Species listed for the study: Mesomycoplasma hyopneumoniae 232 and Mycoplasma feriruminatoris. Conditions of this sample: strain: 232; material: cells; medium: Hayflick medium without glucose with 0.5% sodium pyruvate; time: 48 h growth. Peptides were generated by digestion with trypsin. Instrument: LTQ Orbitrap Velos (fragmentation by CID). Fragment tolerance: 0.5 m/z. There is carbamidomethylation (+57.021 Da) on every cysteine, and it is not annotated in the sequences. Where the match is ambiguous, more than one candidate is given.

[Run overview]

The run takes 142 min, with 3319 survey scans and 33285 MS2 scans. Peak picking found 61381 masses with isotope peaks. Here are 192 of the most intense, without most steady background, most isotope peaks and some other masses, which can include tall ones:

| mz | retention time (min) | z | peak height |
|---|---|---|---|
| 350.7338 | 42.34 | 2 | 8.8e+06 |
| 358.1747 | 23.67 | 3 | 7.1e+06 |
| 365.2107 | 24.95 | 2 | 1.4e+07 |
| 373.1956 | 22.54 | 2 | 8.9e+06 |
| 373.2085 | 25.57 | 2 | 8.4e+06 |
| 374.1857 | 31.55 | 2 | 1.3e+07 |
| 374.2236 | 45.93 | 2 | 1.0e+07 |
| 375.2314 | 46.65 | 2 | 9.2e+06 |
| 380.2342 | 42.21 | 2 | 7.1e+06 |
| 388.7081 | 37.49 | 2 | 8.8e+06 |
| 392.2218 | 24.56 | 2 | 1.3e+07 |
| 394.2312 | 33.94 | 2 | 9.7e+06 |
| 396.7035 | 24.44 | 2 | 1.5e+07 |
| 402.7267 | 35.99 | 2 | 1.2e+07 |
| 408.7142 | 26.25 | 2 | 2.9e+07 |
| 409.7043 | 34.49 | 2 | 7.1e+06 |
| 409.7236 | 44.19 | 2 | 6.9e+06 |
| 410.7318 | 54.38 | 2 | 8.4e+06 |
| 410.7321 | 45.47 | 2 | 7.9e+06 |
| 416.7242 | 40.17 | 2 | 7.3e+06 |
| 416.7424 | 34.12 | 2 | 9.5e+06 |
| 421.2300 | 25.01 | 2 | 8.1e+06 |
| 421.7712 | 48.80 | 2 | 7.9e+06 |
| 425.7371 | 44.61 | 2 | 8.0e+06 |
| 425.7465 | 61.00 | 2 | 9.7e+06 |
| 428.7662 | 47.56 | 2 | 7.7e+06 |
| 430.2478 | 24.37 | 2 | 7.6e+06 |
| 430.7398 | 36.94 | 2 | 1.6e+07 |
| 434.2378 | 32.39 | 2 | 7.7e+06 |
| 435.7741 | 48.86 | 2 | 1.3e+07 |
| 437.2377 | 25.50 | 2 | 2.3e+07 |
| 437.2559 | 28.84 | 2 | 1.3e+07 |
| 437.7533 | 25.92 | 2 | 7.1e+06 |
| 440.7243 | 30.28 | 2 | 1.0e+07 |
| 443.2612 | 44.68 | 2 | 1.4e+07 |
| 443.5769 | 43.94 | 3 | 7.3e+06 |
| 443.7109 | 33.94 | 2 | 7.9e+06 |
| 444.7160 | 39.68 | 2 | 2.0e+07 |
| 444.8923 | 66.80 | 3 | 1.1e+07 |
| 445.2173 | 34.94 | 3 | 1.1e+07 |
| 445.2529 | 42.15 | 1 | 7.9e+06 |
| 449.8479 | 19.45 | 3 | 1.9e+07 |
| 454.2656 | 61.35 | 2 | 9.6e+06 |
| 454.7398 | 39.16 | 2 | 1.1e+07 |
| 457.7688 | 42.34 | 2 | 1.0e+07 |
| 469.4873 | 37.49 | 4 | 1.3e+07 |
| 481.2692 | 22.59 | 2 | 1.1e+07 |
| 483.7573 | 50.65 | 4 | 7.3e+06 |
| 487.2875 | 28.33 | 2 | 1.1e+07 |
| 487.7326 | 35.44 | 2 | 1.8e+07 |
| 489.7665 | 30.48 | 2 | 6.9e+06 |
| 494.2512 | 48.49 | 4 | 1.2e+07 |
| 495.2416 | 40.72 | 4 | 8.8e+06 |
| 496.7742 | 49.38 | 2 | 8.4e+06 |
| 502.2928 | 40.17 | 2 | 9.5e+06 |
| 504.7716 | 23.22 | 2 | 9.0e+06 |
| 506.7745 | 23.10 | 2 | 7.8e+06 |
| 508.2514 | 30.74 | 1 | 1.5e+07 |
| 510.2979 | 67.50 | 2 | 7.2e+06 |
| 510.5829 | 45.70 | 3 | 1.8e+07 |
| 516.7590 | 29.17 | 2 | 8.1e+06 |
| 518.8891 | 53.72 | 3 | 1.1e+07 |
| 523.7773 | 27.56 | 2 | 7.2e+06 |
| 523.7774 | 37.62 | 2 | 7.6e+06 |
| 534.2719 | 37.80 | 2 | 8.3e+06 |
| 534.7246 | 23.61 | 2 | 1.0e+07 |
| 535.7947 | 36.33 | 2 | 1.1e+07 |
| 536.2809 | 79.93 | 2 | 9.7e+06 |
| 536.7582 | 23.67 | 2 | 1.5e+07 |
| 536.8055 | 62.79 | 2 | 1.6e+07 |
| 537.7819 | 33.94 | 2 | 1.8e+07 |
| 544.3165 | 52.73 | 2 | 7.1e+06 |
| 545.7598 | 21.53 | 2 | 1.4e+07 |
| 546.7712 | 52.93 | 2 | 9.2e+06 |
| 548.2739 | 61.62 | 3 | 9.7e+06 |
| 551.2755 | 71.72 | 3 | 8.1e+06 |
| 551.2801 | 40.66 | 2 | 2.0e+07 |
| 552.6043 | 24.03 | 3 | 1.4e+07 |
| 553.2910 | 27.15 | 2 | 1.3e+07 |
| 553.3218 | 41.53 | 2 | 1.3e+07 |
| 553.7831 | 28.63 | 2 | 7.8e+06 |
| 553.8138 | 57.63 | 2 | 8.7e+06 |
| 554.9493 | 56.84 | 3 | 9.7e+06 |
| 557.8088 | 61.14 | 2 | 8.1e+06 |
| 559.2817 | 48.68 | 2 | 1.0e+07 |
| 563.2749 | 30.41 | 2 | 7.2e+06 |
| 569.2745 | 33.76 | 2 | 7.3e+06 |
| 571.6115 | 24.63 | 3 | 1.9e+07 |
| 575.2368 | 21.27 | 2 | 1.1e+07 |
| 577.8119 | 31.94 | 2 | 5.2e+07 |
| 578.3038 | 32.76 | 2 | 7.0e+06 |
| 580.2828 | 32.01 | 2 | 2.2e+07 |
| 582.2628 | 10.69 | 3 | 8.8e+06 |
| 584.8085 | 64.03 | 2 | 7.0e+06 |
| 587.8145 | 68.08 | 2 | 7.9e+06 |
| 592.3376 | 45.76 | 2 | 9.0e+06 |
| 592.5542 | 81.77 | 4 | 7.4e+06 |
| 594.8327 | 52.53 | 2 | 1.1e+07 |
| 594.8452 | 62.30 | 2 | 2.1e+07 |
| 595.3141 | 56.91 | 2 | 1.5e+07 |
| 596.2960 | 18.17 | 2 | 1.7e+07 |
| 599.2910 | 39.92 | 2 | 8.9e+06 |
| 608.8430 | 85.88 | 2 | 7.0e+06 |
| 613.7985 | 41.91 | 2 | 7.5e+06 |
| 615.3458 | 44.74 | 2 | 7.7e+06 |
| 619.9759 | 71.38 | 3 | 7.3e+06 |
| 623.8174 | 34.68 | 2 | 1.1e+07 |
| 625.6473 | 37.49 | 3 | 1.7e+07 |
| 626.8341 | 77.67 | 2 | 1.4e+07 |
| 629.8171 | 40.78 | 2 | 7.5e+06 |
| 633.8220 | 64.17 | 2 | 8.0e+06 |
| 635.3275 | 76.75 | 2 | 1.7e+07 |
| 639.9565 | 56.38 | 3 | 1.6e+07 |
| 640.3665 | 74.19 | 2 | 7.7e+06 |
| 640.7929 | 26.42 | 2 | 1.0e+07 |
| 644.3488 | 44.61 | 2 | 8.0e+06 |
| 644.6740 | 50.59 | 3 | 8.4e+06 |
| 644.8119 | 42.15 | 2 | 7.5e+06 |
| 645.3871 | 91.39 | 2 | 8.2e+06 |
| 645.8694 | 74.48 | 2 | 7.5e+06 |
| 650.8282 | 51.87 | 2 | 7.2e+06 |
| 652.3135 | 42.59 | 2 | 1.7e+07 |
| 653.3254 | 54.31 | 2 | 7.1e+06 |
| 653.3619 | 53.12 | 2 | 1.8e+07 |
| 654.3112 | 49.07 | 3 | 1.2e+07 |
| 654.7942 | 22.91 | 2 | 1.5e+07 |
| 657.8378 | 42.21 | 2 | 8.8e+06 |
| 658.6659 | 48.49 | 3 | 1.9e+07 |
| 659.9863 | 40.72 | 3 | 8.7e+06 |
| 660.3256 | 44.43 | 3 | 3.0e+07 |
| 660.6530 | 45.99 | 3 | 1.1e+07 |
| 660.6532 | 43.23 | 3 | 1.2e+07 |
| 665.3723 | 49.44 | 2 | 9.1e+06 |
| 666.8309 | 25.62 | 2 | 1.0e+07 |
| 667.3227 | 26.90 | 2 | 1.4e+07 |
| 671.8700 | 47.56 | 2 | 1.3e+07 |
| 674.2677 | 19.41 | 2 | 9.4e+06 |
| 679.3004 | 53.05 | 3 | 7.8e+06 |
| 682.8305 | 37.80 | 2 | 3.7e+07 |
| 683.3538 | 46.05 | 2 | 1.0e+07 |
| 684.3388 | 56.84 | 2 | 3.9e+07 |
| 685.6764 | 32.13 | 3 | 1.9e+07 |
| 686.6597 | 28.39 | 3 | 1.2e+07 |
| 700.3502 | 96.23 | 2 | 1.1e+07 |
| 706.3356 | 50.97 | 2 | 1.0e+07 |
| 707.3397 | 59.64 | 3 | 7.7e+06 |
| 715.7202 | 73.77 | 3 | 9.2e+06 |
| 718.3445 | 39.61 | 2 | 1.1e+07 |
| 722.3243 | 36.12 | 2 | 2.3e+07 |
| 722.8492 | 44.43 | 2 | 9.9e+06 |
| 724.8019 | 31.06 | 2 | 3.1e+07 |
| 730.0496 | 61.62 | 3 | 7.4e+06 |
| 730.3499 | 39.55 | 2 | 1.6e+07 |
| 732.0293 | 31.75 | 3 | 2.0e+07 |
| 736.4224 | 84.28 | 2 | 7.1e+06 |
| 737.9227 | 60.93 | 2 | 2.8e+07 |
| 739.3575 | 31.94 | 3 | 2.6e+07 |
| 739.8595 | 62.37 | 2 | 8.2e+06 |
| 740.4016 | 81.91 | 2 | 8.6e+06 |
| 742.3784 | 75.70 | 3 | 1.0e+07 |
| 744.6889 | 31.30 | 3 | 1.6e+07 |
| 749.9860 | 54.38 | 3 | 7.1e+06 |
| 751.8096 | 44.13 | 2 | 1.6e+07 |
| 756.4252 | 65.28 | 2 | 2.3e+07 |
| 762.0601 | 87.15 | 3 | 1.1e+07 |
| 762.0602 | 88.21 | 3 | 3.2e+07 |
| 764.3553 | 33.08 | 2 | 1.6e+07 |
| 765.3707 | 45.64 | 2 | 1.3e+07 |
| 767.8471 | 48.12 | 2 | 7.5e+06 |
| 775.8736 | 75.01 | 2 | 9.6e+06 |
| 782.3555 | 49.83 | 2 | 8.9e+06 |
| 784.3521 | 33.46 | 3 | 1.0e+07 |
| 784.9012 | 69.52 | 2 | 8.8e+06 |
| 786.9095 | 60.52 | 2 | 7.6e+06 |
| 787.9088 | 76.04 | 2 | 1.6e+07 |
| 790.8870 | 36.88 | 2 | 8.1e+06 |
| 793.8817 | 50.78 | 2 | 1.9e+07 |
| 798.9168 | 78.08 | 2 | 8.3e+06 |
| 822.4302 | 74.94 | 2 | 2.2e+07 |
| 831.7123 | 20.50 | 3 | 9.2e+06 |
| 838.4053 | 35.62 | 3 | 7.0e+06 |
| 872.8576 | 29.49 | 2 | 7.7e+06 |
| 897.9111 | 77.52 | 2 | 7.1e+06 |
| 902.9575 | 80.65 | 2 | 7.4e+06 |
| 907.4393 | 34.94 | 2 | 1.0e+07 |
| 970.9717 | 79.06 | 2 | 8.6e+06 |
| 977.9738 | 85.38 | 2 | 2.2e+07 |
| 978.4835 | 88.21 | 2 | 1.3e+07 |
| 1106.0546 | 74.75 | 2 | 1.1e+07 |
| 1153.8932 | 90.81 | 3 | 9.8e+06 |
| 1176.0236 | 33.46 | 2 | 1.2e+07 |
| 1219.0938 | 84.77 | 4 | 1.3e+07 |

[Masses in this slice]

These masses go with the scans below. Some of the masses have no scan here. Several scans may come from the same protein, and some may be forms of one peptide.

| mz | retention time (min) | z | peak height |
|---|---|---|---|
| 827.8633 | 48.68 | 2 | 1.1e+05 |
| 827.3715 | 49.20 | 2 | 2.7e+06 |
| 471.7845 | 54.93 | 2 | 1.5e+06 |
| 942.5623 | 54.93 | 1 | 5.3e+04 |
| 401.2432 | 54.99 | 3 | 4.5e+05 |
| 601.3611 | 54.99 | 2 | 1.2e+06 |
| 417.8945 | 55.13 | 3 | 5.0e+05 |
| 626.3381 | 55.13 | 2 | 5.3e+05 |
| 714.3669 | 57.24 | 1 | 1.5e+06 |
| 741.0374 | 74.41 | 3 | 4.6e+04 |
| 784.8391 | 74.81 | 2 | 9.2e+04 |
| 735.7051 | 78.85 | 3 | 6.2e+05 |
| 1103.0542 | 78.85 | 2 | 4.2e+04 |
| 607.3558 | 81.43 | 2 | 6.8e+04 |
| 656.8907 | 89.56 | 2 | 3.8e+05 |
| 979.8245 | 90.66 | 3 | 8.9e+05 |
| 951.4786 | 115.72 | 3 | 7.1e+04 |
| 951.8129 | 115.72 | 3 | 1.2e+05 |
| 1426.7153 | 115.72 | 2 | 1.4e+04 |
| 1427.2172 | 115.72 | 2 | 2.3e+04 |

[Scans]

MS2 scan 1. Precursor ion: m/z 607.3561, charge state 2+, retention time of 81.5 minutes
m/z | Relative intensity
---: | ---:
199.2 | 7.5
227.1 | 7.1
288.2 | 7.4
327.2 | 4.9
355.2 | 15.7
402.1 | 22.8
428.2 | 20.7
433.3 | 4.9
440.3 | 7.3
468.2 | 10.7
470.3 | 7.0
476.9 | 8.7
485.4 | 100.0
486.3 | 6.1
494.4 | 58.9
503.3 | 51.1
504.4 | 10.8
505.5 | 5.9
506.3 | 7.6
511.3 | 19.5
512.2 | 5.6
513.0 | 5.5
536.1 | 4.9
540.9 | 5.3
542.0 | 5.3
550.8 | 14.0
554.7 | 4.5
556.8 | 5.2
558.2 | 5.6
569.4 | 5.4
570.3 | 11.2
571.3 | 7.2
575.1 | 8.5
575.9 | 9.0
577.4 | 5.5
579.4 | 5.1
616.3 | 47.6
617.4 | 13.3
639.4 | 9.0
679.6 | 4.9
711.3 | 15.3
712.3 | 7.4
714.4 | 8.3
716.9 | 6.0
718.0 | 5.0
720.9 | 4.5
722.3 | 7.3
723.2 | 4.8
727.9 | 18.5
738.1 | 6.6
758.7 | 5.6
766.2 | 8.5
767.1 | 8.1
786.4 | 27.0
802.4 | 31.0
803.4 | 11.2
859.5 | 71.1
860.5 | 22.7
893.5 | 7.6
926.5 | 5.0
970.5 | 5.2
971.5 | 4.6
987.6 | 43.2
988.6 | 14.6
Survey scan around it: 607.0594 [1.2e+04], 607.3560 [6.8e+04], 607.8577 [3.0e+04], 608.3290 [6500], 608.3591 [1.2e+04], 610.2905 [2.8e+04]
Fragment matches:
| m/z | ion |
|---|---|
| 199.2 | a(2) |
| 227.1 | b(2) |
| 288.2 | y(2) |
| 327.2 | a(3) |
| 355.2 | b(3) |
| 402.1 | y(3) or y(6)++ |
| 494.4 | y(8)++ |
| 503.3 | y(4) |
| 504.4 | y(4) isotope |
| 550.8 | y(9)++ |
| 570.3 | a(5) |
| 616.3 | y(5) |
| 617.4 | y(5) isotope |
| 711.3 | b(6) |
| 712.3 | b(6) isotope |
| 802.4 | y(6) |
| 803.4 | y(6) isotope |
| 859.5 | y(7) |
| 860.5 | y(7) isotope |
| 926.5 | b(8) |
| 970.5 | y(8)-NH3 |
| 987.6 | y(8) |
| 988.6 | y(8) isotope |
Peptide candidates:
* LIQGWITNIR, probability 99%

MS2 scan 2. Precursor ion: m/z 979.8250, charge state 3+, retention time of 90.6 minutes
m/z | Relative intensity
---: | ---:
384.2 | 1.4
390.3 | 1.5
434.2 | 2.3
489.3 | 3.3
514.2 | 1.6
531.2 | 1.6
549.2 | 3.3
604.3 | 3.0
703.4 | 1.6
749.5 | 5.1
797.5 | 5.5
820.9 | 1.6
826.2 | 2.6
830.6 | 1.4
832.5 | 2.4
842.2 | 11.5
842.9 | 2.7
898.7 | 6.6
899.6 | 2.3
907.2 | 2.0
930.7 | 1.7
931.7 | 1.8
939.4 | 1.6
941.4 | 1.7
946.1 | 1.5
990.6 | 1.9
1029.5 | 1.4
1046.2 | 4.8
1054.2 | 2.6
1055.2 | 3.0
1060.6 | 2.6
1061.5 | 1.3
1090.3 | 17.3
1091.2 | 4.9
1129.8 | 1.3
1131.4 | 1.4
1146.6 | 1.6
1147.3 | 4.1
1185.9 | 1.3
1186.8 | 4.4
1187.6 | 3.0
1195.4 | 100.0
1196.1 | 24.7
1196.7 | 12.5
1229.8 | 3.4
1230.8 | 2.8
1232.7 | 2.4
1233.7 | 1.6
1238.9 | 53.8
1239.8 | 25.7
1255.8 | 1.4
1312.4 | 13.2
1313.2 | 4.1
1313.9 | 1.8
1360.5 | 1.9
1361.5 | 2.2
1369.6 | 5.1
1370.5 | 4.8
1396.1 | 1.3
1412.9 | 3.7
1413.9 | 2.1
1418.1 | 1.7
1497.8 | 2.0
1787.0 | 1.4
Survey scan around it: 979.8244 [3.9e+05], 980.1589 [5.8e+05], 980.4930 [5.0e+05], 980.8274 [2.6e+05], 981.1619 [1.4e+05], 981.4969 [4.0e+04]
Fragment matches:
| m/z | ion |
|---|---|
| 434.2 | a(4) |
| 489.3 | y(4) |
| 549.2 | b(5) |
| 604.3 | y(5) |
| 749.5 | y(13)++ |
| 826.2 | y(23)+++ |
| 832.5 | y(7) |
| 842.2 | y(15)++ |
| 898.7 | y(16)++ |
| 1060.6 | y(9) |
| 1061.5 | y(9) isotope |
| 1090.3 | y(20)++ |
| 1195.4 | y(22)++ |
| 1229.8 | y(23)-H2O++ |
| 1232.7 | y(11) |
| 1233.7 | y(11) isotope |
| 1238.9 | y(23)++ |
| 1312.4 | y(24)++ |
| 1369.6 | y(25)++ |
| 1412.9 | y(26)++ |
Peptide candidates:
* ISNFSPIAQALLGQHQGDEVEVDVNEK, probability 99%

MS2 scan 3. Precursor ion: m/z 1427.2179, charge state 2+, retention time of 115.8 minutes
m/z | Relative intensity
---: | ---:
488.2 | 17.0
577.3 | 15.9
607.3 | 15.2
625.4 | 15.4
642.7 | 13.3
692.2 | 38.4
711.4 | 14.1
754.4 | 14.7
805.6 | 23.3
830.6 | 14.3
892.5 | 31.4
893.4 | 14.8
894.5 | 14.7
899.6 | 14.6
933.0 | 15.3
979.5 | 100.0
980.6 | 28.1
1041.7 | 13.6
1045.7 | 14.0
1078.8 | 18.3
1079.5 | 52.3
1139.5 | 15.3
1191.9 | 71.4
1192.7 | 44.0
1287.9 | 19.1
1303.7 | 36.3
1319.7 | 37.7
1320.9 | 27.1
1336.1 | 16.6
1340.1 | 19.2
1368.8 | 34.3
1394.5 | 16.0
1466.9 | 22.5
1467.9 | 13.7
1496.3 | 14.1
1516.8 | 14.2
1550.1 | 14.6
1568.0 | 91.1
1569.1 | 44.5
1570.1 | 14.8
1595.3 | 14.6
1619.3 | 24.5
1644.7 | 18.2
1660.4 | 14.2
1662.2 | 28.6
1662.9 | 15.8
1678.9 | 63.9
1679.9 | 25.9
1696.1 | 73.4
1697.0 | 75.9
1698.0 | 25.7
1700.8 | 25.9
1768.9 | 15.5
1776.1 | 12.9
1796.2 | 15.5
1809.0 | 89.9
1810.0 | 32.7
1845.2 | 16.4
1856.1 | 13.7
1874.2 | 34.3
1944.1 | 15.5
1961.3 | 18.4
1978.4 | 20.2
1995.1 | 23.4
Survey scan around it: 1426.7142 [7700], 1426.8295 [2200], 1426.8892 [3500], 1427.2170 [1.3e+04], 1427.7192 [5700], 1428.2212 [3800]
Fragment matches:
| m/z | ion |
|---|---|
| 577.3 | y(5) |
| 625.4 | b(6)-NH3 |
| 692.2 | y(6) |
| 754.4 | b(7)-NH3 |
| 805.6 | y(7) |
| 830.6 | a(8) |
| 892.5 | y(8) |
| 893.4 | y(8) isotope |
| 979.5 | y(9) |
| 980.6 | y(9) isotope |
| 1041.7 | y(19)++ |
| 1078.8 | y(10) |
| 1139.5 | b(11)-H2O |
| 1191.9 | y(11) |
| 1319.7 | y(12) |
| 1368.8 | b(13)-H2O |
| 1466.9 | y(13) |
| 1467.9 | y(13) isotope |
| 1516.8 | b(14)-NH3 |
| 1568.0 | y(14) |
| 1569.1 | y(14) isotope |
| 1696.1 | y(15) |
| 1697.0 | y(15) isotope |
| 1809.0 | y(16) |
| 1810.0 | y(16) isotope |
| 1856.1 | b(17)-H2O |
| 1874.2 | b(17) |
| 1944.1 | b(18)-NH3 |
| 1961.3 | b(18) |
| 1995.1 | y(18) |
Peptide candidates:
* VSLENVESGEIQTFQIVSSIDADPFK isolated at M+1, probability 99%

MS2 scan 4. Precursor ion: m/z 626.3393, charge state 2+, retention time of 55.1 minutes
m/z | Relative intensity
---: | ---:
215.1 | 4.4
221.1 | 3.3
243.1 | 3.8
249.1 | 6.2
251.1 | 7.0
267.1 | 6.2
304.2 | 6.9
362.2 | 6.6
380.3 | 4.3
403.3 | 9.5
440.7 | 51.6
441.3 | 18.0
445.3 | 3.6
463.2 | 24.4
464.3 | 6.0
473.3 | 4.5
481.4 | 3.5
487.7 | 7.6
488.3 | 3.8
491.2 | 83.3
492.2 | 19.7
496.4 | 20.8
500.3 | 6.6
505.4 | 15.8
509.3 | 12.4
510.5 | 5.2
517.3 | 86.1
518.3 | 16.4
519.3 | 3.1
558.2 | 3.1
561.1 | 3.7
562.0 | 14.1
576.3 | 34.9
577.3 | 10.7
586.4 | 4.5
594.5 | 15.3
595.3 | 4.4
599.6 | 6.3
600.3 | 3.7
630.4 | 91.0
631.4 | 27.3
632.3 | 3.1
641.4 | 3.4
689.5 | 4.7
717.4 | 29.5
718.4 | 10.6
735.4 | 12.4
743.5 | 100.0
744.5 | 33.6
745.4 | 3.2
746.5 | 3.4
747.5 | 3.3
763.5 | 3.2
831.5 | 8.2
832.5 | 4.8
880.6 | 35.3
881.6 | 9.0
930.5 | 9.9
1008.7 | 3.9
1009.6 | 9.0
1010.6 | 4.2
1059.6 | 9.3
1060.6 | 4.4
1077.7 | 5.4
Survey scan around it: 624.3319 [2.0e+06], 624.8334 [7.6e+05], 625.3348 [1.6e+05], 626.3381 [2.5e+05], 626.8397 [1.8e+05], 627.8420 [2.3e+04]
Fragment matches:
| m/z | ion |
|---|---|
| 215.1 | a(2) |
| 243.1 | b(2) |
| 304.2 | y(2) |
| 403.3 | y(3) |
| 440.7 | y(7)++ |
| 481.4 | a(4) |
| 491.2 | b(4)-H2O |
| 492.2 | b(4)-H2O isotope |
| 496.4 | y(8)-H2O++ |
| 500.3 | y(4)-NH3 |
| 505.4 | y(8)++ |
| 509.3 | b(4) |
| 510.5 | b(4) isotope |
| 517.3 | y(4) |
| 518.3 | y(4) isotope |
| 562.0 | y(9)++ |
| 630.4 | y(5) |
| 631.4 | y(5) isotope |
| 717.4 | b(6)-H2O |
| 718.4 | b(6)-H2O isotope |
| 735.4 | b(6) |
| 743.5 | y(6) |
| 744.5 | y(6) isotope |
| 831.5 | b(7)-H2O |
| 880.6 | y(7) |
| 881.6 | y(7) isotope |
| 930.5 | b(8)-H2O |
| 1009.6 | y(8) |
| 1010.6 | y(8) isotope |
| 1059.6 | b(9)-H2O |
| 1077.7 | b(9) |
Peptide candidates:
* ELEHLINVER, probability 99%

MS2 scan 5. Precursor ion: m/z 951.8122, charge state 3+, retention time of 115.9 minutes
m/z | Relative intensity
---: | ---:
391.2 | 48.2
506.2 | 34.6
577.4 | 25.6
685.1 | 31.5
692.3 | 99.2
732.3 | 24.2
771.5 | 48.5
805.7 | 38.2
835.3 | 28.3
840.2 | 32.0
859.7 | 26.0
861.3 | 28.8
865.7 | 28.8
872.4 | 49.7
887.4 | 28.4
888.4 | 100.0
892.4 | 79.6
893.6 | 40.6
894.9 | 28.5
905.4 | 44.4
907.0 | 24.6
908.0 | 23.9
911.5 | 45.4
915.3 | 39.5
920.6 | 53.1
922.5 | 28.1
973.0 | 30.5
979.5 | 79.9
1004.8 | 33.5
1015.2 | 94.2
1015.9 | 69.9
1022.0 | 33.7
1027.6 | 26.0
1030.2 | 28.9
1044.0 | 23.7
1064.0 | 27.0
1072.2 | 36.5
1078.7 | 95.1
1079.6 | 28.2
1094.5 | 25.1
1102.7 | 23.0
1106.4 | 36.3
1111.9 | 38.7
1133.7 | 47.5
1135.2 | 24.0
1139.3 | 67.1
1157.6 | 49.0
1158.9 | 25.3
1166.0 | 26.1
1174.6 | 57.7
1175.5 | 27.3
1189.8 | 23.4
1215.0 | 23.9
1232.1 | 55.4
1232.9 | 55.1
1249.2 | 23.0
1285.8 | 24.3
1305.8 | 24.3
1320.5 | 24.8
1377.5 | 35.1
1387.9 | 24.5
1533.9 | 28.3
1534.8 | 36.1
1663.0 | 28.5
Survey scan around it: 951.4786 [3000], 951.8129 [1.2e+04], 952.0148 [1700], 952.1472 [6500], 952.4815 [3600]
Fragment matches:
| m/z | ion |
|---|---|
| 391.2 | y(3) |
| 506.2 | y(4) |
| 577.4 | y(5) |
| 685.1 | b(13)-H2O++ |
| 692.3 | y(6) |
| 771.5 | b(7) |
| 805.7 | y(7) |
| 887.4 | a(9) |
| 888.4 | b(16)++ |
| 892.4 | y(8) |
| 893.6 | y(8) isotope |
| 905.4 | y(16)++ |
| 915.3 | b(9) |
| 979.5 | y(9) |
| 1027.6 | b(10)-NH3 |
| 1078.7 | y(10) |
| 1079.6 | y(10) isotope |
| 1106.4 | y(20)++ |
| 1139.3 | b(21)++ |
| 1157.6 | b(11) |
| 1174.6 | b(22)++ |
| 1232.1 | b(23)++ |
| 1285.8 | b(12) |
| 1320.5 | y(12) |
| 1377.5 | y(25)++ |
| 1533.9 | b(14) |
| 1663.0 | b(15) |
Peptide candidates:
* VSLENVESGEIQTFQ(deam)IVSSIDADPFK, probability 70%
* VSLENVESGEIQTFQIVSSIDADPFK isolated at M+1, probability 10%
* VSLENVESGEIQ(deam)TFQIVSSIDADPFK, probability 10%

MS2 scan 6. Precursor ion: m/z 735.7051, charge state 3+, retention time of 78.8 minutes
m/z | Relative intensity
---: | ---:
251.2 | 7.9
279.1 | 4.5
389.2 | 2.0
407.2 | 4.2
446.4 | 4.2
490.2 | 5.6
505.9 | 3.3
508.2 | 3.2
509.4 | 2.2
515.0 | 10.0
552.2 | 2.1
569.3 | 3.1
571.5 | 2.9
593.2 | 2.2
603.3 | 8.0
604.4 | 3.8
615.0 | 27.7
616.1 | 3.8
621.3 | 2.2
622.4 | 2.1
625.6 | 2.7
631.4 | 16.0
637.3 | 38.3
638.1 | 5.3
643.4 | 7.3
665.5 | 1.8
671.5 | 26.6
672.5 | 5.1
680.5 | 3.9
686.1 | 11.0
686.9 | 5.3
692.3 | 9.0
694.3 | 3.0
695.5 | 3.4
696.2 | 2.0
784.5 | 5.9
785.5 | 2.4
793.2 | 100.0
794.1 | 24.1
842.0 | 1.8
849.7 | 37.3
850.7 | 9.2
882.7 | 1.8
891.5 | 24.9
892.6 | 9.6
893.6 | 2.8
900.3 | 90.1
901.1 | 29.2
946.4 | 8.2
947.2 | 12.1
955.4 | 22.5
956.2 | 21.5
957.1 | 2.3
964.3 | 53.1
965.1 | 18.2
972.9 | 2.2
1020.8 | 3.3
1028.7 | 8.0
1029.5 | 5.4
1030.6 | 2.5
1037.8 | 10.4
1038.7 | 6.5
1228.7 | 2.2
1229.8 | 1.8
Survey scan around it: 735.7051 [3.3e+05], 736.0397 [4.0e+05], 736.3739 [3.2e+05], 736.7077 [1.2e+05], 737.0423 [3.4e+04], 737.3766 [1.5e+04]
Fragment matches:
| m/z | ion |
|---|---|
| 251.2 | a(2) |
| 279.1 | b(2) |
| 407.2 | b(3) |
| 446.4 | y(7)++ |
| 490.2 | b(4)-H2O |
| 508.2 | b(4) |
| 515.0 | y(8)++ |
| 552.2 | y(4) |
| 571.5 | y(9)++ |
| 603.3 | b(5)-H2O |
| 615.0 | y(10)++ |
| 621.3 | b(5) |
| 637.3 | y(16)-H2O+++ |
| 665.5 | y(5) |
| 671.5 | y(11)++ |
| 692.3 | y(17)+++ |
| 793.2 | y(13)++ |
| 849.7 | y(14)++ |
| 891.5 | y(7) |
| 892.6 | y(7) isotope |
| 900.3 | y(15)++ |
| 964.3 | y(16)++ |
| 1028.7 | y(8) or y(17)-H2O++ |
| 1037.8 | y(17)++ |
| 1228.7 | y(10) |
| 1229.8 | y(10) isotope |
Peptide candidates:
* MFQTINEISIHPELYNQK, probability 99%

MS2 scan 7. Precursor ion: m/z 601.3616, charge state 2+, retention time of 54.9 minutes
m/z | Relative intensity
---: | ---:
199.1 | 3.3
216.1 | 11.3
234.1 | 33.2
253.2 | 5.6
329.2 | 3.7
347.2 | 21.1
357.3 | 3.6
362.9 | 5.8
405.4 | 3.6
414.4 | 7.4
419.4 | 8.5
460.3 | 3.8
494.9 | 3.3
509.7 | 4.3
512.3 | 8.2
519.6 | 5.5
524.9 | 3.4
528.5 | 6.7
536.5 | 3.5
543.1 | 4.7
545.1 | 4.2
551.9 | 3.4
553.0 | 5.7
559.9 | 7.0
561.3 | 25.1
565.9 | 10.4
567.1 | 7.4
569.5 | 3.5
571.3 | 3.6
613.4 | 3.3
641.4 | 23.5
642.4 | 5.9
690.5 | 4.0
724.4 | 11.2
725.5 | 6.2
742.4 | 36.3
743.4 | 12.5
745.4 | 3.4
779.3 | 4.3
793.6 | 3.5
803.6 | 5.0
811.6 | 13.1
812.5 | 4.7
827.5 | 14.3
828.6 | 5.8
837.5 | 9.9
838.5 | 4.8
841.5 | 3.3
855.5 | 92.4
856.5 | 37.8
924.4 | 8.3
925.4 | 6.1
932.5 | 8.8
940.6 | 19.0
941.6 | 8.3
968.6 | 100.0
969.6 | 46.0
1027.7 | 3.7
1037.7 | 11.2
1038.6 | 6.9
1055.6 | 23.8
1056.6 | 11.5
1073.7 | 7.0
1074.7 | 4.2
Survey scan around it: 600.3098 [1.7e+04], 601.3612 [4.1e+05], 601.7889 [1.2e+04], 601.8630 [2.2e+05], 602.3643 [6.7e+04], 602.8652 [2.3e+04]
Fragment matches:
| m/z | ion |
|---|---|
| 216.1 | y(2)-H2O |
| 234.1 | y(2) |
| 253.2 | b(2)-NH3 |
| 329.2 | y(3)-H2O |
| 347.2 | y(3) |
| 460.3 | y(4) |
| 512.3 | b(4) |
| 561.3 | y(5) |
| 613.4 | a(5) |
| 641.4 | b(5) |
| 642.4 | b(5) isotope |
| 690.5 | y(6) |
| 724.4 | b(6)-H2O |
| 742.4 | b(6) |
| 743.4 | b(6) isotope |
| 803.6 | y(7) |
| 827.5 | a(7) |
| 837.5 | b(7)-H2O |
| 855.5 | b(7) |
| 856.5 | b(7) isotope |
| 932.5 | y(8) |
| 940.6 | a(8) |
| 968.6 | b(8) |
| 969.6 | b(8) isotope |
| 1037.7 | b(9)-H2O |
| 1055.6 | b(9) |
| 1056.6 | b(9) isotope |
Peptide candidates:
* IRELETIISK, probability 99%

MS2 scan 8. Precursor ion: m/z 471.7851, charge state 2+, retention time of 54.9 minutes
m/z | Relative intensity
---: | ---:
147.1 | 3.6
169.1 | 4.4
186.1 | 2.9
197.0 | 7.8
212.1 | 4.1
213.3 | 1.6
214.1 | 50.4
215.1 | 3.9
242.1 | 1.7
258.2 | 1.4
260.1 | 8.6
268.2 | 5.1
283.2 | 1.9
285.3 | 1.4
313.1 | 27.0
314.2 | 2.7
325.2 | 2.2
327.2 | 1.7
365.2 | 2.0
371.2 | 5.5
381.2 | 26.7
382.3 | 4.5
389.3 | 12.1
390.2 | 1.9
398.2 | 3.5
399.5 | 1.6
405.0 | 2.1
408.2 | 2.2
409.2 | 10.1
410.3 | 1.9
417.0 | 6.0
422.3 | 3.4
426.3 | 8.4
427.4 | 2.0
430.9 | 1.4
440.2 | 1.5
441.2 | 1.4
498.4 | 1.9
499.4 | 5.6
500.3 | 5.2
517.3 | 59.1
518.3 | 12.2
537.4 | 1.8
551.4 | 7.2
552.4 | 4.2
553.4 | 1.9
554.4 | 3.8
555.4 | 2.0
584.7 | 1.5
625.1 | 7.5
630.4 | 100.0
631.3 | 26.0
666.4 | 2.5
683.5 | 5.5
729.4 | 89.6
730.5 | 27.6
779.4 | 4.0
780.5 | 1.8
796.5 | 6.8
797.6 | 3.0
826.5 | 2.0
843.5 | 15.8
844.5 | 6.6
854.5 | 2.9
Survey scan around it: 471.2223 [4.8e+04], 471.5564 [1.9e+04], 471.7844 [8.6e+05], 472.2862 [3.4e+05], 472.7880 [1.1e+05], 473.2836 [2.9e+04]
Fragment matches:
| m/z | ion |
|---|---|
| 147.1 | y(1) |
| 186.1 | a(2) |
| 197.0 | b(2)-NH3 |
| 214.1 | b(2) |
| 260.1 | y(2) |
| 313.1 | b(3) |
| 371.2 | y(3)-H2O |
| 389.3 | y(3) |
| 390.2 | y(3) isotope |
| 408.2 | b(4)-H2O |
| 409.2 | b(4)-NH3 |
| 410.3 | b(4)-NH3 isotope |
| 422.3 | y(7)++ |
| 426.3 | b(4) |
| 427.4 | b(4) isotope |
| 499.4 | y(4)-H2O |
| 517.3 | y(4) |
| 518.3 | y(4) isotope |
| 554.4 | b(5) |
| 630.4 | y(5) |
| 631.3 | y(5) isotope |
| 666.4 | b(6)-NH3 |
| 683.5 | b(6) |
| 729.4 | y(6) |
| 730.5 | y(6) isotope |
| 779.4 | b(7)-NH3 |
| 780.5 | b(7)-NH3 isotope |
| 796.5 | b(7) |
| 797.6 | b(7) isotope |
| 826.5 | y(7)-NH3 |
| 843.5 | y(7) |
| 844.5 | y(7) isotope |
Peptide candidates:
* VNVIQEIK, probability 99%

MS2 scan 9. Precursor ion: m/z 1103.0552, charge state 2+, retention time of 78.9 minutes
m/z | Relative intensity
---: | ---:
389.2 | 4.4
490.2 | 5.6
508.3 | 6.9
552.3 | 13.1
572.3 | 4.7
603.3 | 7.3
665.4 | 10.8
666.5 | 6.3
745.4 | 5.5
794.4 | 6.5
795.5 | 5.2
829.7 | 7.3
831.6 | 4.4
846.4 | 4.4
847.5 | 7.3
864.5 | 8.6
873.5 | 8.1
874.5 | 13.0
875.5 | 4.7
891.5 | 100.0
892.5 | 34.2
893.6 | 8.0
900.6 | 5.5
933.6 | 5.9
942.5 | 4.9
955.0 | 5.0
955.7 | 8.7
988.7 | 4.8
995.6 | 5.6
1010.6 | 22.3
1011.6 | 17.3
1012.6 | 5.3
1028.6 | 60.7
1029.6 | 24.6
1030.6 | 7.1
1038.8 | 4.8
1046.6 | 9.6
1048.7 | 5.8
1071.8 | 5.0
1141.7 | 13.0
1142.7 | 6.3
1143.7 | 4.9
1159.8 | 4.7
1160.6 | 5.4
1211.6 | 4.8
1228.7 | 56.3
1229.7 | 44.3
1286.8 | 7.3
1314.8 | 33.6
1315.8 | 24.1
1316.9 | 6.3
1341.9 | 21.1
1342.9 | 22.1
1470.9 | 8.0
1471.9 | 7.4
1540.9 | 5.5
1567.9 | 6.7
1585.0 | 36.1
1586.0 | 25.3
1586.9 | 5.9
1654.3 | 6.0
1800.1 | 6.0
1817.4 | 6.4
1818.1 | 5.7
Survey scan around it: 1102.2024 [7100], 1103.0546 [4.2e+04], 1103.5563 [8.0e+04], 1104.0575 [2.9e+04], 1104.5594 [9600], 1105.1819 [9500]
Same neutral mass as scan 6, at another charge and at about the same time. The peaks in common include that scan's b(4), y(4), y(5), y(7) and y(10).
Fragment matches:
| m/z | ion |
|---|---|
| 490.2 | b(4)-H2O |
| 508.3 | b(4) |
| 552.3 | y(4) |
| 603.3 | b(5)-H2O |
| 665.4 | y(5) |
| 794.4 | y(6) |
| 846.4 | b(7)-H2O |
| 847.5 | b(7)-NH3 |
| 864.5 | b(7) |
| 873.5 | y(7)-H2O |
| 874.5 | y(7)-NH3 |
| 875.5 | y(7)-NH3 isotope |
| 891.5 | y(7) |
| 892.5 | y(7) isotope |
| 1010.6 | y(8)-H2O |
| 1028.6 | y(8) |
| 1029.6 | y(8) isotope |
| 1046.6 | b(9)-H2O |
| 1141.7 | y(9) |
| 1142.7 | y(9) isotope |
| 1159.8 | b(10)-H2O |
| 1160.6 | b(10)-NH3 |
| 1228.7 | y(10) |
| 1229.7 | y(10) isotope |
| 1286.8 | a(11) |
| 1314.8 | b(11) |
| 1315.8 | b(11) isotope |
| 1341.9 | y(11) |
| 1342.9 | y(11) isotope |
| 1470.9 | y(12) |
| 1471.9 | y(12) isotope |
| 1540.9 | b(13) |
| 1567.9 | y(13)-NH3 |
| 1585.0 | y(13) |
| 1586.0 | y(13) isotope |
| 1800.1 | b(15)-NH3 |
Peptide candidates:
* MFQTINEISIHPELYNQK, probability 99%

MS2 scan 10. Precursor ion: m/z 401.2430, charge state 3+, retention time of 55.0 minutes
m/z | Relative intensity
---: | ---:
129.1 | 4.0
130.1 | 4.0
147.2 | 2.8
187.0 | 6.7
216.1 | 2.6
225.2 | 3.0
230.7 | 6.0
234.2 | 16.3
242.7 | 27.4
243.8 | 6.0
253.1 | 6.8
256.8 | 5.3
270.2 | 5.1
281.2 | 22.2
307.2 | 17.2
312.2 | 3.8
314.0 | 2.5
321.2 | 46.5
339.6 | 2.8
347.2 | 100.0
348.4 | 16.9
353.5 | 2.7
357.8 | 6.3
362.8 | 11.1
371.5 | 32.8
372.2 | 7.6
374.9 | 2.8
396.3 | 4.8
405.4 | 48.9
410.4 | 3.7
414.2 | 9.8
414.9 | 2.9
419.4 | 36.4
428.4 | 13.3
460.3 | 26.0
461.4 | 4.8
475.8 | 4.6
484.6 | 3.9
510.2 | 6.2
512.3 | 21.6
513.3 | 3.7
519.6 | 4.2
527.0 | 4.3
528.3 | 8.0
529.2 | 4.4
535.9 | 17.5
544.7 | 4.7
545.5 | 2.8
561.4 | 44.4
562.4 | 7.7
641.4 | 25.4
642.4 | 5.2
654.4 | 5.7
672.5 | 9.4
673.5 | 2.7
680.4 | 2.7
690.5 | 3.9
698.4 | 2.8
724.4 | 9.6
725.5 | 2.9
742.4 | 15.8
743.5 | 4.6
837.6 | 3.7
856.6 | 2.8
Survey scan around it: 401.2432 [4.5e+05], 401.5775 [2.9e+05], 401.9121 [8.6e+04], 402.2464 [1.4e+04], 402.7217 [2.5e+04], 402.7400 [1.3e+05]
The same neutral mass as scan 7, in a different charge state and at about the same time. Shared peaks include scan 7's b(4), b(5), b(6), y(2), y(3), y(4), y(5) and y(6).
Fragment matches:
| m/z | ion |
|---|---|
| 129.1 | y(1)-H2O |
| 130.1 | y(1)-NH3 |
| 147.2 | y(1) |
| 216.1 | y(2)-H2O |
| 234.2 | y(2) |
| 253.1 | b(2)-NH3 |
| 270.2 | b(2) |
| 281.2 | y(5)++ |
| 321.2 | b(5)++ |
| 347.2 | y(3) |
| 362.8 | b(6)-H2O++ |
| 371.5 | b(6)++ |
| 419.4 | b(7)-H2O++ |
| 428.4 | b(7)++ |
| 460.3 | y(4) |
| 461.4 | y(4) isotope |
| 512.3 | b(4) |
| 513.3 | b(4) isotope |
| 528.3 | b(9)++ |
| 535.9 | y(9)-H2O++ |
| 561.4 | y(5) |
| 562.4 | y(5) isotope |
| 641.4 | b(5) |
| 642.4 | b(5) isotope |
| 690.5 | y(6) |
| 724.4 | b(6)-H2O |
| 725.5 | b(6)-H2O isotope |
| 742.4 | b(6) |
| 743.5 | b(6) isotope |
Peptide candidates:
* IRELETIISK, probability 99%

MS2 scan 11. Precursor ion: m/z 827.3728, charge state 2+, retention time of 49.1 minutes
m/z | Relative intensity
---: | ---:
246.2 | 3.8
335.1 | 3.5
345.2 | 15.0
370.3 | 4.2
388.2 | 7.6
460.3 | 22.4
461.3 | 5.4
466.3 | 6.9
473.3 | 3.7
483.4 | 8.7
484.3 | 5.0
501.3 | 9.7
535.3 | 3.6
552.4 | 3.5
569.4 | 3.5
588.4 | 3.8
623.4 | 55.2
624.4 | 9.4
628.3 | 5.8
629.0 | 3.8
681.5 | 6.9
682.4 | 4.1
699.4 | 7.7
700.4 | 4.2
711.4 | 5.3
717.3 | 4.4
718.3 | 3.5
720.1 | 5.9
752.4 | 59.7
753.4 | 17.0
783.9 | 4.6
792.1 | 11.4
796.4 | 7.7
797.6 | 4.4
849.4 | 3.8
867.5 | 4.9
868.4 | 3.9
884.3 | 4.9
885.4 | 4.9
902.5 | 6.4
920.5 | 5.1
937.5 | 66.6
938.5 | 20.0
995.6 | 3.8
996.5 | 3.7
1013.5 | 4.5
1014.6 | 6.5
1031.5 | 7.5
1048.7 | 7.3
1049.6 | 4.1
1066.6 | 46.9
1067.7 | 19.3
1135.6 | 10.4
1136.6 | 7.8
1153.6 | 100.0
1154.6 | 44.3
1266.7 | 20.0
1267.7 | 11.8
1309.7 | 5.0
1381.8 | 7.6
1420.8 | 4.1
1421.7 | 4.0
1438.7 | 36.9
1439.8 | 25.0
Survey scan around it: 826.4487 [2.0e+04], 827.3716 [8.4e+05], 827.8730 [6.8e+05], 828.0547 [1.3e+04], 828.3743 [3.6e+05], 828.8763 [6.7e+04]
Fragment matches:
| m/z | ion |
|---|---|
| 246.2 | y(2) |
| 345.2 | y(3) |
| 370.3 | b(4)-H2O |
| 388.2 | b(4) |
| 460.3 | y(4) |
| 461.3 | y(4) isotope |
| 473.3 | a(5) |
| 483.4 | b(5)-H2O |
| 501.3 | b(5) |
| 588.4 | b(6) |
| 623.4 | y(5) |
| 624.4 | y(5) isotope |
| 699.4 | b(7)-H2O |
| 717.3 | b(7) |
| 720.1 | y(13)++ |
| 752.4 | y(6) |
| 753.4 | y(6) isotope |
| 783.9 | y(14)++ |
| 902.5 | b(9) |
| 920.5 | y(8)-NH3 |
| 937.5 | y(8) |
| 938.5 | y(8) isotope |
| 1013.5 | b(10)-H2O |
| 1031.5 | b(10) |
| 1048.7 | y(9)-H2O |
| 1066.6 | y(9) |
| 1067.7 | y(9) isotope |
| 1135.6 | y(10)-H2O |
| 1153.6 | y(10) |
| 1154.6 | y(10) isotope |
| 1266.7 | y(11) |
| 1267.7 | y(11) isotope |
| 1309.7 | b(12) |
| 1381.8 | y(12) |
| 1420.8 | y(13)-H2O |
| 1438.7 | y(13) |
| 1439.8 | y(13) isotope |
Peptide candidates:
* SQGDLSENAEYDVAR, probability 99%

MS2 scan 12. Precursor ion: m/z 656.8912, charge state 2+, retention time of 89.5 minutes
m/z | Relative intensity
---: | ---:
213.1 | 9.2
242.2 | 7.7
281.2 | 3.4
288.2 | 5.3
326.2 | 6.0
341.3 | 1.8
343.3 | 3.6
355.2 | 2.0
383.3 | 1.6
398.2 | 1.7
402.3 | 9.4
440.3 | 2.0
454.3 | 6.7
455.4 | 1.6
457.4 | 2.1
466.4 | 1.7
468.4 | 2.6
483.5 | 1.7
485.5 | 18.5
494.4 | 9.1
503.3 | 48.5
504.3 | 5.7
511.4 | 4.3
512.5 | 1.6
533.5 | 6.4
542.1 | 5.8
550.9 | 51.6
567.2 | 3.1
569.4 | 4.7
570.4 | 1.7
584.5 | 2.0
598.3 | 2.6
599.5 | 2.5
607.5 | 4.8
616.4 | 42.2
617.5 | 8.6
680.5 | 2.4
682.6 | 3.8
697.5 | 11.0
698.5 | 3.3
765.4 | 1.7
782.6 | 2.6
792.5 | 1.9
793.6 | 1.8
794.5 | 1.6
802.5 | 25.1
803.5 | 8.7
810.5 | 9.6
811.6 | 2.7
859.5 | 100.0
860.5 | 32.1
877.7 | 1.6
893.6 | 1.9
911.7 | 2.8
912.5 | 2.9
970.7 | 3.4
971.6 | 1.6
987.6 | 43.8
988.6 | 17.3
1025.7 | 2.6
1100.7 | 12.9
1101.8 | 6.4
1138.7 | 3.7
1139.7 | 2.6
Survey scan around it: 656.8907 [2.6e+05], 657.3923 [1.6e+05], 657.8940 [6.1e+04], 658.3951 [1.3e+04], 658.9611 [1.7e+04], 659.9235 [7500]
Compared with scan 1, this peptide measures about 99.07 Da heavier. Shared peaks include that scan's y(2), y(4), y(5), y(6), y(7), y(8) and y(9)++. Shifted by that mass: scan 1's b(2) to 326.2 (b(3) here), b(3) to 454.3 (b(4) here), b(6) to 810.5 (b(7) here), b(8) to 1025.7 (b(9) here).
Fragment matches:
| m/z | ion |
|---|---|
| 213.1 | b(2) |
| 288.2 | y(2) |
| 326.2 | b(3) |
| 402.3 | y(3) |
| 454.3 | b(4) |
| 455.4 | b(4) isotope |
| 485.5 | y(8)-H2O++ |
| 494.4 | b(5)-NH3 or y(8)++ |
| 503.3 | y(4) |
| 504.3 | y(4) isotope |
| 511.4 | b(5) |
| 512.5 | b(5) isotope |
| 550.9 | y(9)++ |
| 607.5 | y(10)++ |
| 616.4 | y(5) |
| 617.5 | y(5) isotope |
| 680.5 | b(6)-NH3 |
| 697.5 | b(6) |
| 698.5 | b(6) isotope |
| 782.6 | a(7) |
| 792.5 | b(7)-H2O |
| 802.5 | y(6) |
| 803.5 | y(6) isotope |
| 810.5 | b(7) |
| 811.6 | b(7) isotope |
| 859.5 | y(7) |
| 860.5 | y(7) isotope |
| 911.7 | b(8) |
| 987.6 | y(8) |
| 988.6 | y(8) isotope |
| 1025.7 | b(9) |
| 1100.7 | y(9) |
| 1101.8 | y(9) isotope |
| 1138.7 | b(10) |
| 1139.7 | b(10) isotope |
Peptide candidates:
* VLIQGWITNIR, probability 99%

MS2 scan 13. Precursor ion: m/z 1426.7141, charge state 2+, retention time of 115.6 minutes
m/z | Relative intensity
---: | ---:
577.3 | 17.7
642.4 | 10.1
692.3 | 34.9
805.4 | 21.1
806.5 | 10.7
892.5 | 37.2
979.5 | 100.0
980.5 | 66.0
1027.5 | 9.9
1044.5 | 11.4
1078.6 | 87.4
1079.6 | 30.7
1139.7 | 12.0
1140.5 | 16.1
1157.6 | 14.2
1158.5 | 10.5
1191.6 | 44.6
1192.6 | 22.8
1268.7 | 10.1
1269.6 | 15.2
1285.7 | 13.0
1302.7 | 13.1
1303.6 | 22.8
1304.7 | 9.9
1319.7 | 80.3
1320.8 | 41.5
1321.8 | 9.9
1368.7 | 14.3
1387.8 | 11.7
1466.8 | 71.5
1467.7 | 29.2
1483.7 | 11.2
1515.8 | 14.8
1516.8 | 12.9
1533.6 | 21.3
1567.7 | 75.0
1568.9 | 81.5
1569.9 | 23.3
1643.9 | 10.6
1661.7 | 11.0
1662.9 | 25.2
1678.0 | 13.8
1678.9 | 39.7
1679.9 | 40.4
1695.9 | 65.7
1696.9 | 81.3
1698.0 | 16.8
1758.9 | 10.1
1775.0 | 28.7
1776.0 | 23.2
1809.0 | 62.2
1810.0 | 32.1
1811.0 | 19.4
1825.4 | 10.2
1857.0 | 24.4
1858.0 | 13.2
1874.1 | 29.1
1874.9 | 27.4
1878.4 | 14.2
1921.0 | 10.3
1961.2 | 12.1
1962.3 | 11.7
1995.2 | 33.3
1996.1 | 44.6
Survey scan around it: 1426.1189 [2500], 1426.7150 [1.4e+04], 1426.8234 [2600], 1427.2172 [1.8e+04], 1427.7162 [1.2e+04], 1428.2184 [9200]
Fragment matches:
| m/z | ion |
|---|---|
| 577.3 | y(5) |
| 642.4 | b(6) |
| 692.3 | y(6) |
| 805.4 | y(7) |
| 806.5 | y(7) isotope |
| 892.5 | y(8) |
| 979.5 | y(9) |
| 980.5 | y(9) isotope |
| 1027.5 | b(10)-NH3 |
| 1044.5 | b(10) |
| 1078.6 | y(10) |
| 1079.6 | y(10) isotope |
| 1139.7 | b(11)-H2O |
| 1140.5 | b(11)-NH3 |
| 1157.6 | b(11) |
| 1158.5 | b(11) isotope |
| 1191.6 | y(11) |
| 1192.6 | y(11) isotope |
| 1268.7 | b(12)-NH3 |
| 1285.7 | b(12) |
| 1302.7 | y(12)-NH3 |
| 1319.7 | y(12) |
| 1320.8 | y(12) isotope |
| 1368.7 | b(13)-H2O |
| 1466.8 | y(13) |
| 1467.7 | y(13) isotope |
| 1515.8 | b(14)-H2O |
| 1567.7 | y(14) |
| 1568.9 | y(14) isotope |
| 1643.9 | b(15)-H2O |
| 1661.7 | b(15) |
| 1695.9 | y(15) |
| 1696.9 | y(15) isotope |
| 1775.0 | b(16) |
| 1776.0 | b(16) isotope |
| 1809.0 | y(16) |
| 1810.0 | y(16) isotope |
| 1857.0 | b(17)-NH3 |
| 1858.0 | b(17)-NH3 isotope |
| 1874.1 | b(17) |
| 1874.9 | b(17) isotope |
| 1921.0 | y(17)-NH3 |
| 1961.2 | b(18) |
| 1962.3 | b(18) isotope |
| 1995.2 | y(18) |
| 1996.1 | y(18) isotope |
Peptide candidates:
* VSLENVESGEIQTFQIVSSIDADPFK, probability 99%

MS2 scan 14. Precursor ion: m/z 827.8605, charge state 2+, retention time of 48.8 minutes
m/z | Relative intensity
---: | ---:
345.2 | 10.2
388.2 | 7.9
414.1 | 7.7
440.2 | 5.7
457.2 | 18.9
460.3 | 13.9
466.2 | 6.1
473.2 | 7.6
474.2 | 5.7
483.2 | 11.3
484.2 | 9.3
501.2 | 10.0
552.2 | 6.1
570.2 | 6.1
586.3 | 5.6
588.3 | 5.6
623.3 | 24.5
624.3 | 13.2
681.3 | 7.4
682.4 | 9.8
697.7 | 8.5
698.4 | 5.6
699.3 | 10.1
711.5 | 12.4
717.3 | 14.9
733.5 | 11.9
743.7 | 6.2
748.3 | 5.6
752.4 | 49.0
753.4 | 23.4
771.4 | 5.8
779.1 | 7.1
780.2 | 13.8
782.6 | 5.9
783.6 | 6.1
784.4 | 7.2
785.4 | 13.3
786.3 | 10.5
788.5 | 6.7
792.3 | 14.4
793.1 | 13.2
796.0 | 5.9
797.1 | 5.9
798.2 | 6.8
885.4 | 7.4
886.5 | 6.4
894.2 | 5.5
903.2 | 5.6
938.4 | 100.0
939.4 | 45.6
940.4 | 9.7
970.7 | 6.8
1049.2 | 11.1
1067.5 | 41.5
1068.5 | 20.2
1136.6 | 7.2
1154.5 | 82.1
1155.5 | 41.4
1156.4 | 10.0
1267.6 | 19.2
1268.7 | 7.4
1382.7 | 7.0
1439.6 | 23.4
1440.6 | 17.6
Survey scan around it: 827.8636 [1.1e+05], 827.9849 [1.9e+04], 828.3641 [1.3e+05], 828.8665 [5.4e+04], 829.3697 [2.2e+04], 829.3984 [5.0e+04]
Compared with scan 11, the neutral mass is about 0.98 Da heavier. Recurring here: scan 11's b(4), b(5), b(6), b(7), y(3), y(4), y(5) and y(6).
Fragment matches:
| m/z | ion |
|---|---|
| 345.2 | y(3) |
| 388.2 | b(4) |
| 460.3 | y(4) |
| 473.2 | a(5) |
| 483.2 | b(5)-H2O |
| 501.2 | b(5) |
| 570.2 | b(6)-H2O |
| 588.3 | b(6) |
| 623.3 | y(5) |
| 624.3 | y(5) isotope |
| 699.3 | b(7)-H2O |
| 711.5 | y(13)-H2O++ |
| 717.3 | b(7) |
| 752.4 | y(6) |
| 753.4 | y(6) isotope |
| 784.4 | y(14)++ |
| 885.4 | b(9)-H2O |
| 903.2 | b(9) |
| 938.4 | y(8) |
| 939.4 | y(8) isotope |
| 1067.5 | y(9) |
| 1068.5 | y(9) isotope |
| 1136.6 | y(10)-H2O |
| 1154.5 | y(10) |
| 1155.5 | y(10) isotope |
| 1267.6 | y(11) |
| 1268.7 | y(11) isotope |
| 1382.7 | y(12) |
| 1439.6 | y(13) |
| 1440.6 | y(13) isotope |
Peptide candidates:
* SQGDLSEN(deam)AEYDVAR, probability 95%

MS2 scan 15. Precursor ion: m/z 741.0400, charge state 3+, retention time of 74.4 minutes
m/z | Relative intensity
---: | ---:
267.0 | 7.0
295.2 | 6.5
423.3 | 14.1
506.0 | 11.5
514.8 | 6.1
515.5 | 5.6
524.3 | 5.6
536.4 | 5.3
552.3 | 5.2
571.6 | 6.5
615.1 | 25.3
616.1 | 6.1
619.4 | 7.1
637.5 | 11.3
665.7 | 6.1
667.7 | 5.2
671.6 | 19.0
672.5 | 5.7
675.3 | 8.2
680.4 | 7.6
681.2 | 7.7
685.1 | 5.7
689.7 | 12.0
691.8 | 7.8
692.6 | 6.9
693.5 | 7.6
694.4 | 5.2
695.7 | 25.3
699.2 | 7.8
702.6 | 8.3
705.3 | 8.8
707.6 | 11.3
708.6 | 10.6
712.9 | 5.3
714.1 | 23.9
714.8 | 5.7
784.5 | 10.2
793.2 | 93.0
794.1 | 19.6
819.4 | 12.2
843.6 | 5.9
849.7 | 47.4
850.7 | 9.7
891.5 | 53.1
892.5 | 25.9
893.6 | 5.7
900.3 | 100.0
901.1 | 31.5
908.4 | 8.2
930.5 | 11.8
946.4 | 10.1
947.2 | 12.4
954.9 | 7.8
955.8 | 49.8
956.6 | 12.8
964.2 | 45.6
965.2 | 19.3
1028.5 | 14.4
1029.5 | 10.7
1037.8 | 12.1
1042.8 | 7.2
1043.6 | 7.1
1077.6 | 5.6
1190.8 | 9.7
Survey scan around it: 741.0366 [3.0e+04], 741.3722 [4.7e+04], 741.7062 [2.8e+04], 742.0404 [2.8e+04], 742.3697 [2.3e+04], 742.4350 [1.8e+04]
Compared with scan 9, this peptide measures about 16.00 Da heavier. Recurring here: that scan's y(4), y(7) and y(8). Shifted by that mass: scan 9's b(4) to 524.3.
Fragment matches:
| m/z | ion |
|---|---|
| 267.0 | a(2) |
| 295.2 | b(2) |
| 423.3 | b(3) |
| 514.8 | y(8)++ |
| 524.3 | b(4) |
| 552.3 | y(4) |
| 571.6 | y(9)++ |
| 615.1 | y(10)++ |
| 619.4 | b(5)-H2O |
| 671.6 | y(11)++ |
| 793.2 | y(13)++ |
| 849.7 | y(14)++ |
| 891.5 | y(7) |
| 892.5 | y(7) isotope |
| 900.3 | y(15)++ |
| 908.4 | b(15)-NH3++ or b(15)-H2O++ |
| 964.2 | y(16)++ |
| 1028.5 | y(8) |
| 1029.5 | y(8) isotope |
| 1037.8 | y(17)++ or b(17)++ |
Peptide candidates:
* M(ox)FQTINEISIHPELYNQK, probability 99%

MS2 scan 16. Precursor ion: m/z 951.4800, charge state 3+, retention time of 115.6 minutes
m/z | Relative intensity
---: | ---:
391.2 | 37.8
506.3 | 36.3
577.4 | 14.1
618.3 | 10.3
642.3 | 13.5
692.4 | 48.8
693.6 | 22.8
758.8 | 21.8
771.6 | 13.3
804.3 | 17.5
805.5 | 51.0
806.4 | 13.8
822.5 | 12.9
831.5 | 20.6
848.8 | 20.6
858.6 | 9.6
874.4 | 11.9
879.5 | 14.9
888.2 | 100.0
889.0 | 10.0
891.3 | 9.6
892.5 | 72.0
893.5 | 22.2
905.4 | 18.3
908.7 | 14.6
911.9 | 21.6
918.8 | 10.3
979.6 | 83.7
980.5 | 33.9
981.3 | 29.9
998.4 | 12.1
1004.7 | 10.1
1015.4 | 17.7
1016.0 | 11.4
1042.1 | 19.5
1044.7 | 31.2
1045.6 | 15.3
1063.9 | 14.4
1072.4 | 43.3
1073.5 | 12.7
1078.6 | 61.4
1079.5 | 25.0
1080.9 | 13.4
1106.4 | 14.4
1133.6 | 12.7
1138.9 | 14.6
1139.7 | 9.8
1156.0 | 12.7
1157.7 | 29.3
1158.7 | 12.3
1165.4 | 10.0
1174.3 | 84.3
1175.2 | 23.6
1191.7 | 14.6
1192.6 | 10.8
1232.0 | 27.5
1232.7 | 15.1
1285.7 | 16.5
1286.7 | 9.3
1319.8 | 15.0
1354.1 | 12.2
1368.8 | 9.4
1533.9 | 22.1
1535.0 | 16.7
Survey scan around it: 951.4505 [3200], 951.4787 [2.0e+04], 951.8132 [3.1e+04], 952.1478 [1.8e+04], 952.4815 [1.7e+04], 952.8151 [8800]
Same neutral mass as scan 13, in a different charge state and at about the same time. The peaks in common include that scan's y(5), y(6), y(7), y(8), y(9), y(10), y(11) and y(12).
Fragment matches:
| m/z | ion |
|---|---|
| 391.2 | y(3) |
| 506.3 | y(4) |
| 577.4 | y(5) |
| 642.3 | b(6) |
| 692.4 | y(6) |
| 771.6 | b(7) |
| 805.5 | y(7) |
| 806.4 | y(7) isotope |
| 822.5 | b(15)-H2O++ |
| 831.5 | b(15)++ |
| 848.8 | y(15)++ |
| 858.6 | b(8) |
| 888.2 | b(16)++ |
| 892.5 | y(8) |
| 893.5 | y(8) isotope |
| 905.4 | y(16)++ |
| 979.6 | y(9) |
| 980.5 | y(9) isotope |
| 998.4 | y(18)++ |
| 1044.7 | b(10) |
| 1045.6 | b(10) isotope |
| 1072.4 | b(20)-H2O++ |
| 1078.6 | y(10) |
| 1079.5 | y(10) isotope |
| 1106.4 | y(20)++ |
| 1138.9 | b(21)++ |
| 1156.0 | y(21)++ |
| 1157.7 | b(11) |
| 1158.7 | b(11) isotope |
| 1165.4 | b(22)-H2O++ |
| 1174.3 | b(22)++ |
| 1191.7 | y(11) |
| 1192.6 | y(11) isotope |
| 1232.0 | b(23)++ |
| 1285.7 | b(12) |
| 1286.7 | b(12) isotope |
| 1319.8 | y(12) |
| 1533.9 | b(14) |
| 1535.0 | b(14) isotope |
Peptide candidates:
* VSLENVESGEIQTFQIVSSIDADPFK, probability 99%

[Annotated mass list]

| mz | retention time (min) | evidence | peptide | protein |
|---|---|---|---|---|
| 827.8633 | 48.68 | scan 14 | SQGDLSEN(deam)AEYDVAR | greA |
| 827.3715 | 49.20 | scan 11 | SQGDLSENAEYDVAR | greA |
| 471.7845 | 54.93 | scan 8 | VNVIQEIK | greA |
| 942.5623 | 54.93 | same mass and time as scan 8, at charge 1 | VNVIQEIK | greA |
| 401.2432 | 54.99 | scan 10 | IRELETIISK | greA |
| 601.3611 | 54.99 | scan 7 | IRELETIISK | greA |
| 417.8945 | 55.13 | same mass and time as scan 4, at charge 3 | ELEHLINVER | greA |
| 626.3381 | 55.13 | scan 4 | ELEHLINVER | greA |
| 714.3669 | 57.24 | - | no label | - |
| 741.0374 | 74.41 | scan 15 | M(ox)FQTINEISIHPELYNQK | asnS |
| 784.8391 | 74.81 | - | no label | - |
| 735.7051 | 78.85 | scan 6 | MFQTINEISIHPELYNQK | asnS |
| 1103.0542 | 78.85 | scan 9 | MFQTINEISIHPELYNQK | asnS |
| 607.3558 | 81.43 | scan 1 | LIQGWITNIR | asnS |
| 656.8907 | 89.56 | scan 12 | VLIQGWITNIR | asnS |
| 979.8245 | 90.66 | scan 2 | ISNFSPIAQALLGQHQGDEVEVDVNEK | greA |
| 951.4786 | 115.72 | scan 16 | VSLENVESGEIQTFQIVSSIDADPFK | greA |
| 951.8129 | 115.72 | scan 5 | VSLENVESGEIQTFQ(deam)IVSSIDADPFK (uncertain) | greA |
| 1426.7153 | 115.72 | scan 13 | VSLENVESGEIQTFQIVSSIDADPFK | greA |
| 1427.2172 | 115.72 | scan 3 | VSLENVESGEIQTFQIVSSIDADPFK isolated at M+1 | greA |

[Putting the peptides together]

- Scans 1, 6, 9, 12 and 15: 3 peptides of Asparagine--tRNA ligase (asnS, Q600N9, Mesomycoplasma hyopneumoniae). These scans cover residues 1-18 and 20-30 of its 449 residues.
- Scans 2, 3, 4, 5, 7, 8, 10, 11, 13, 14 and 16: 6 peptides of Transcription elongation factor GreA (greA, Q5ZZL8, Mesomycoplasma hyopneumoniae). These scans cover residues 22-39, 43-57, 67-76, 95-120 and 123-149 of its 160 residues.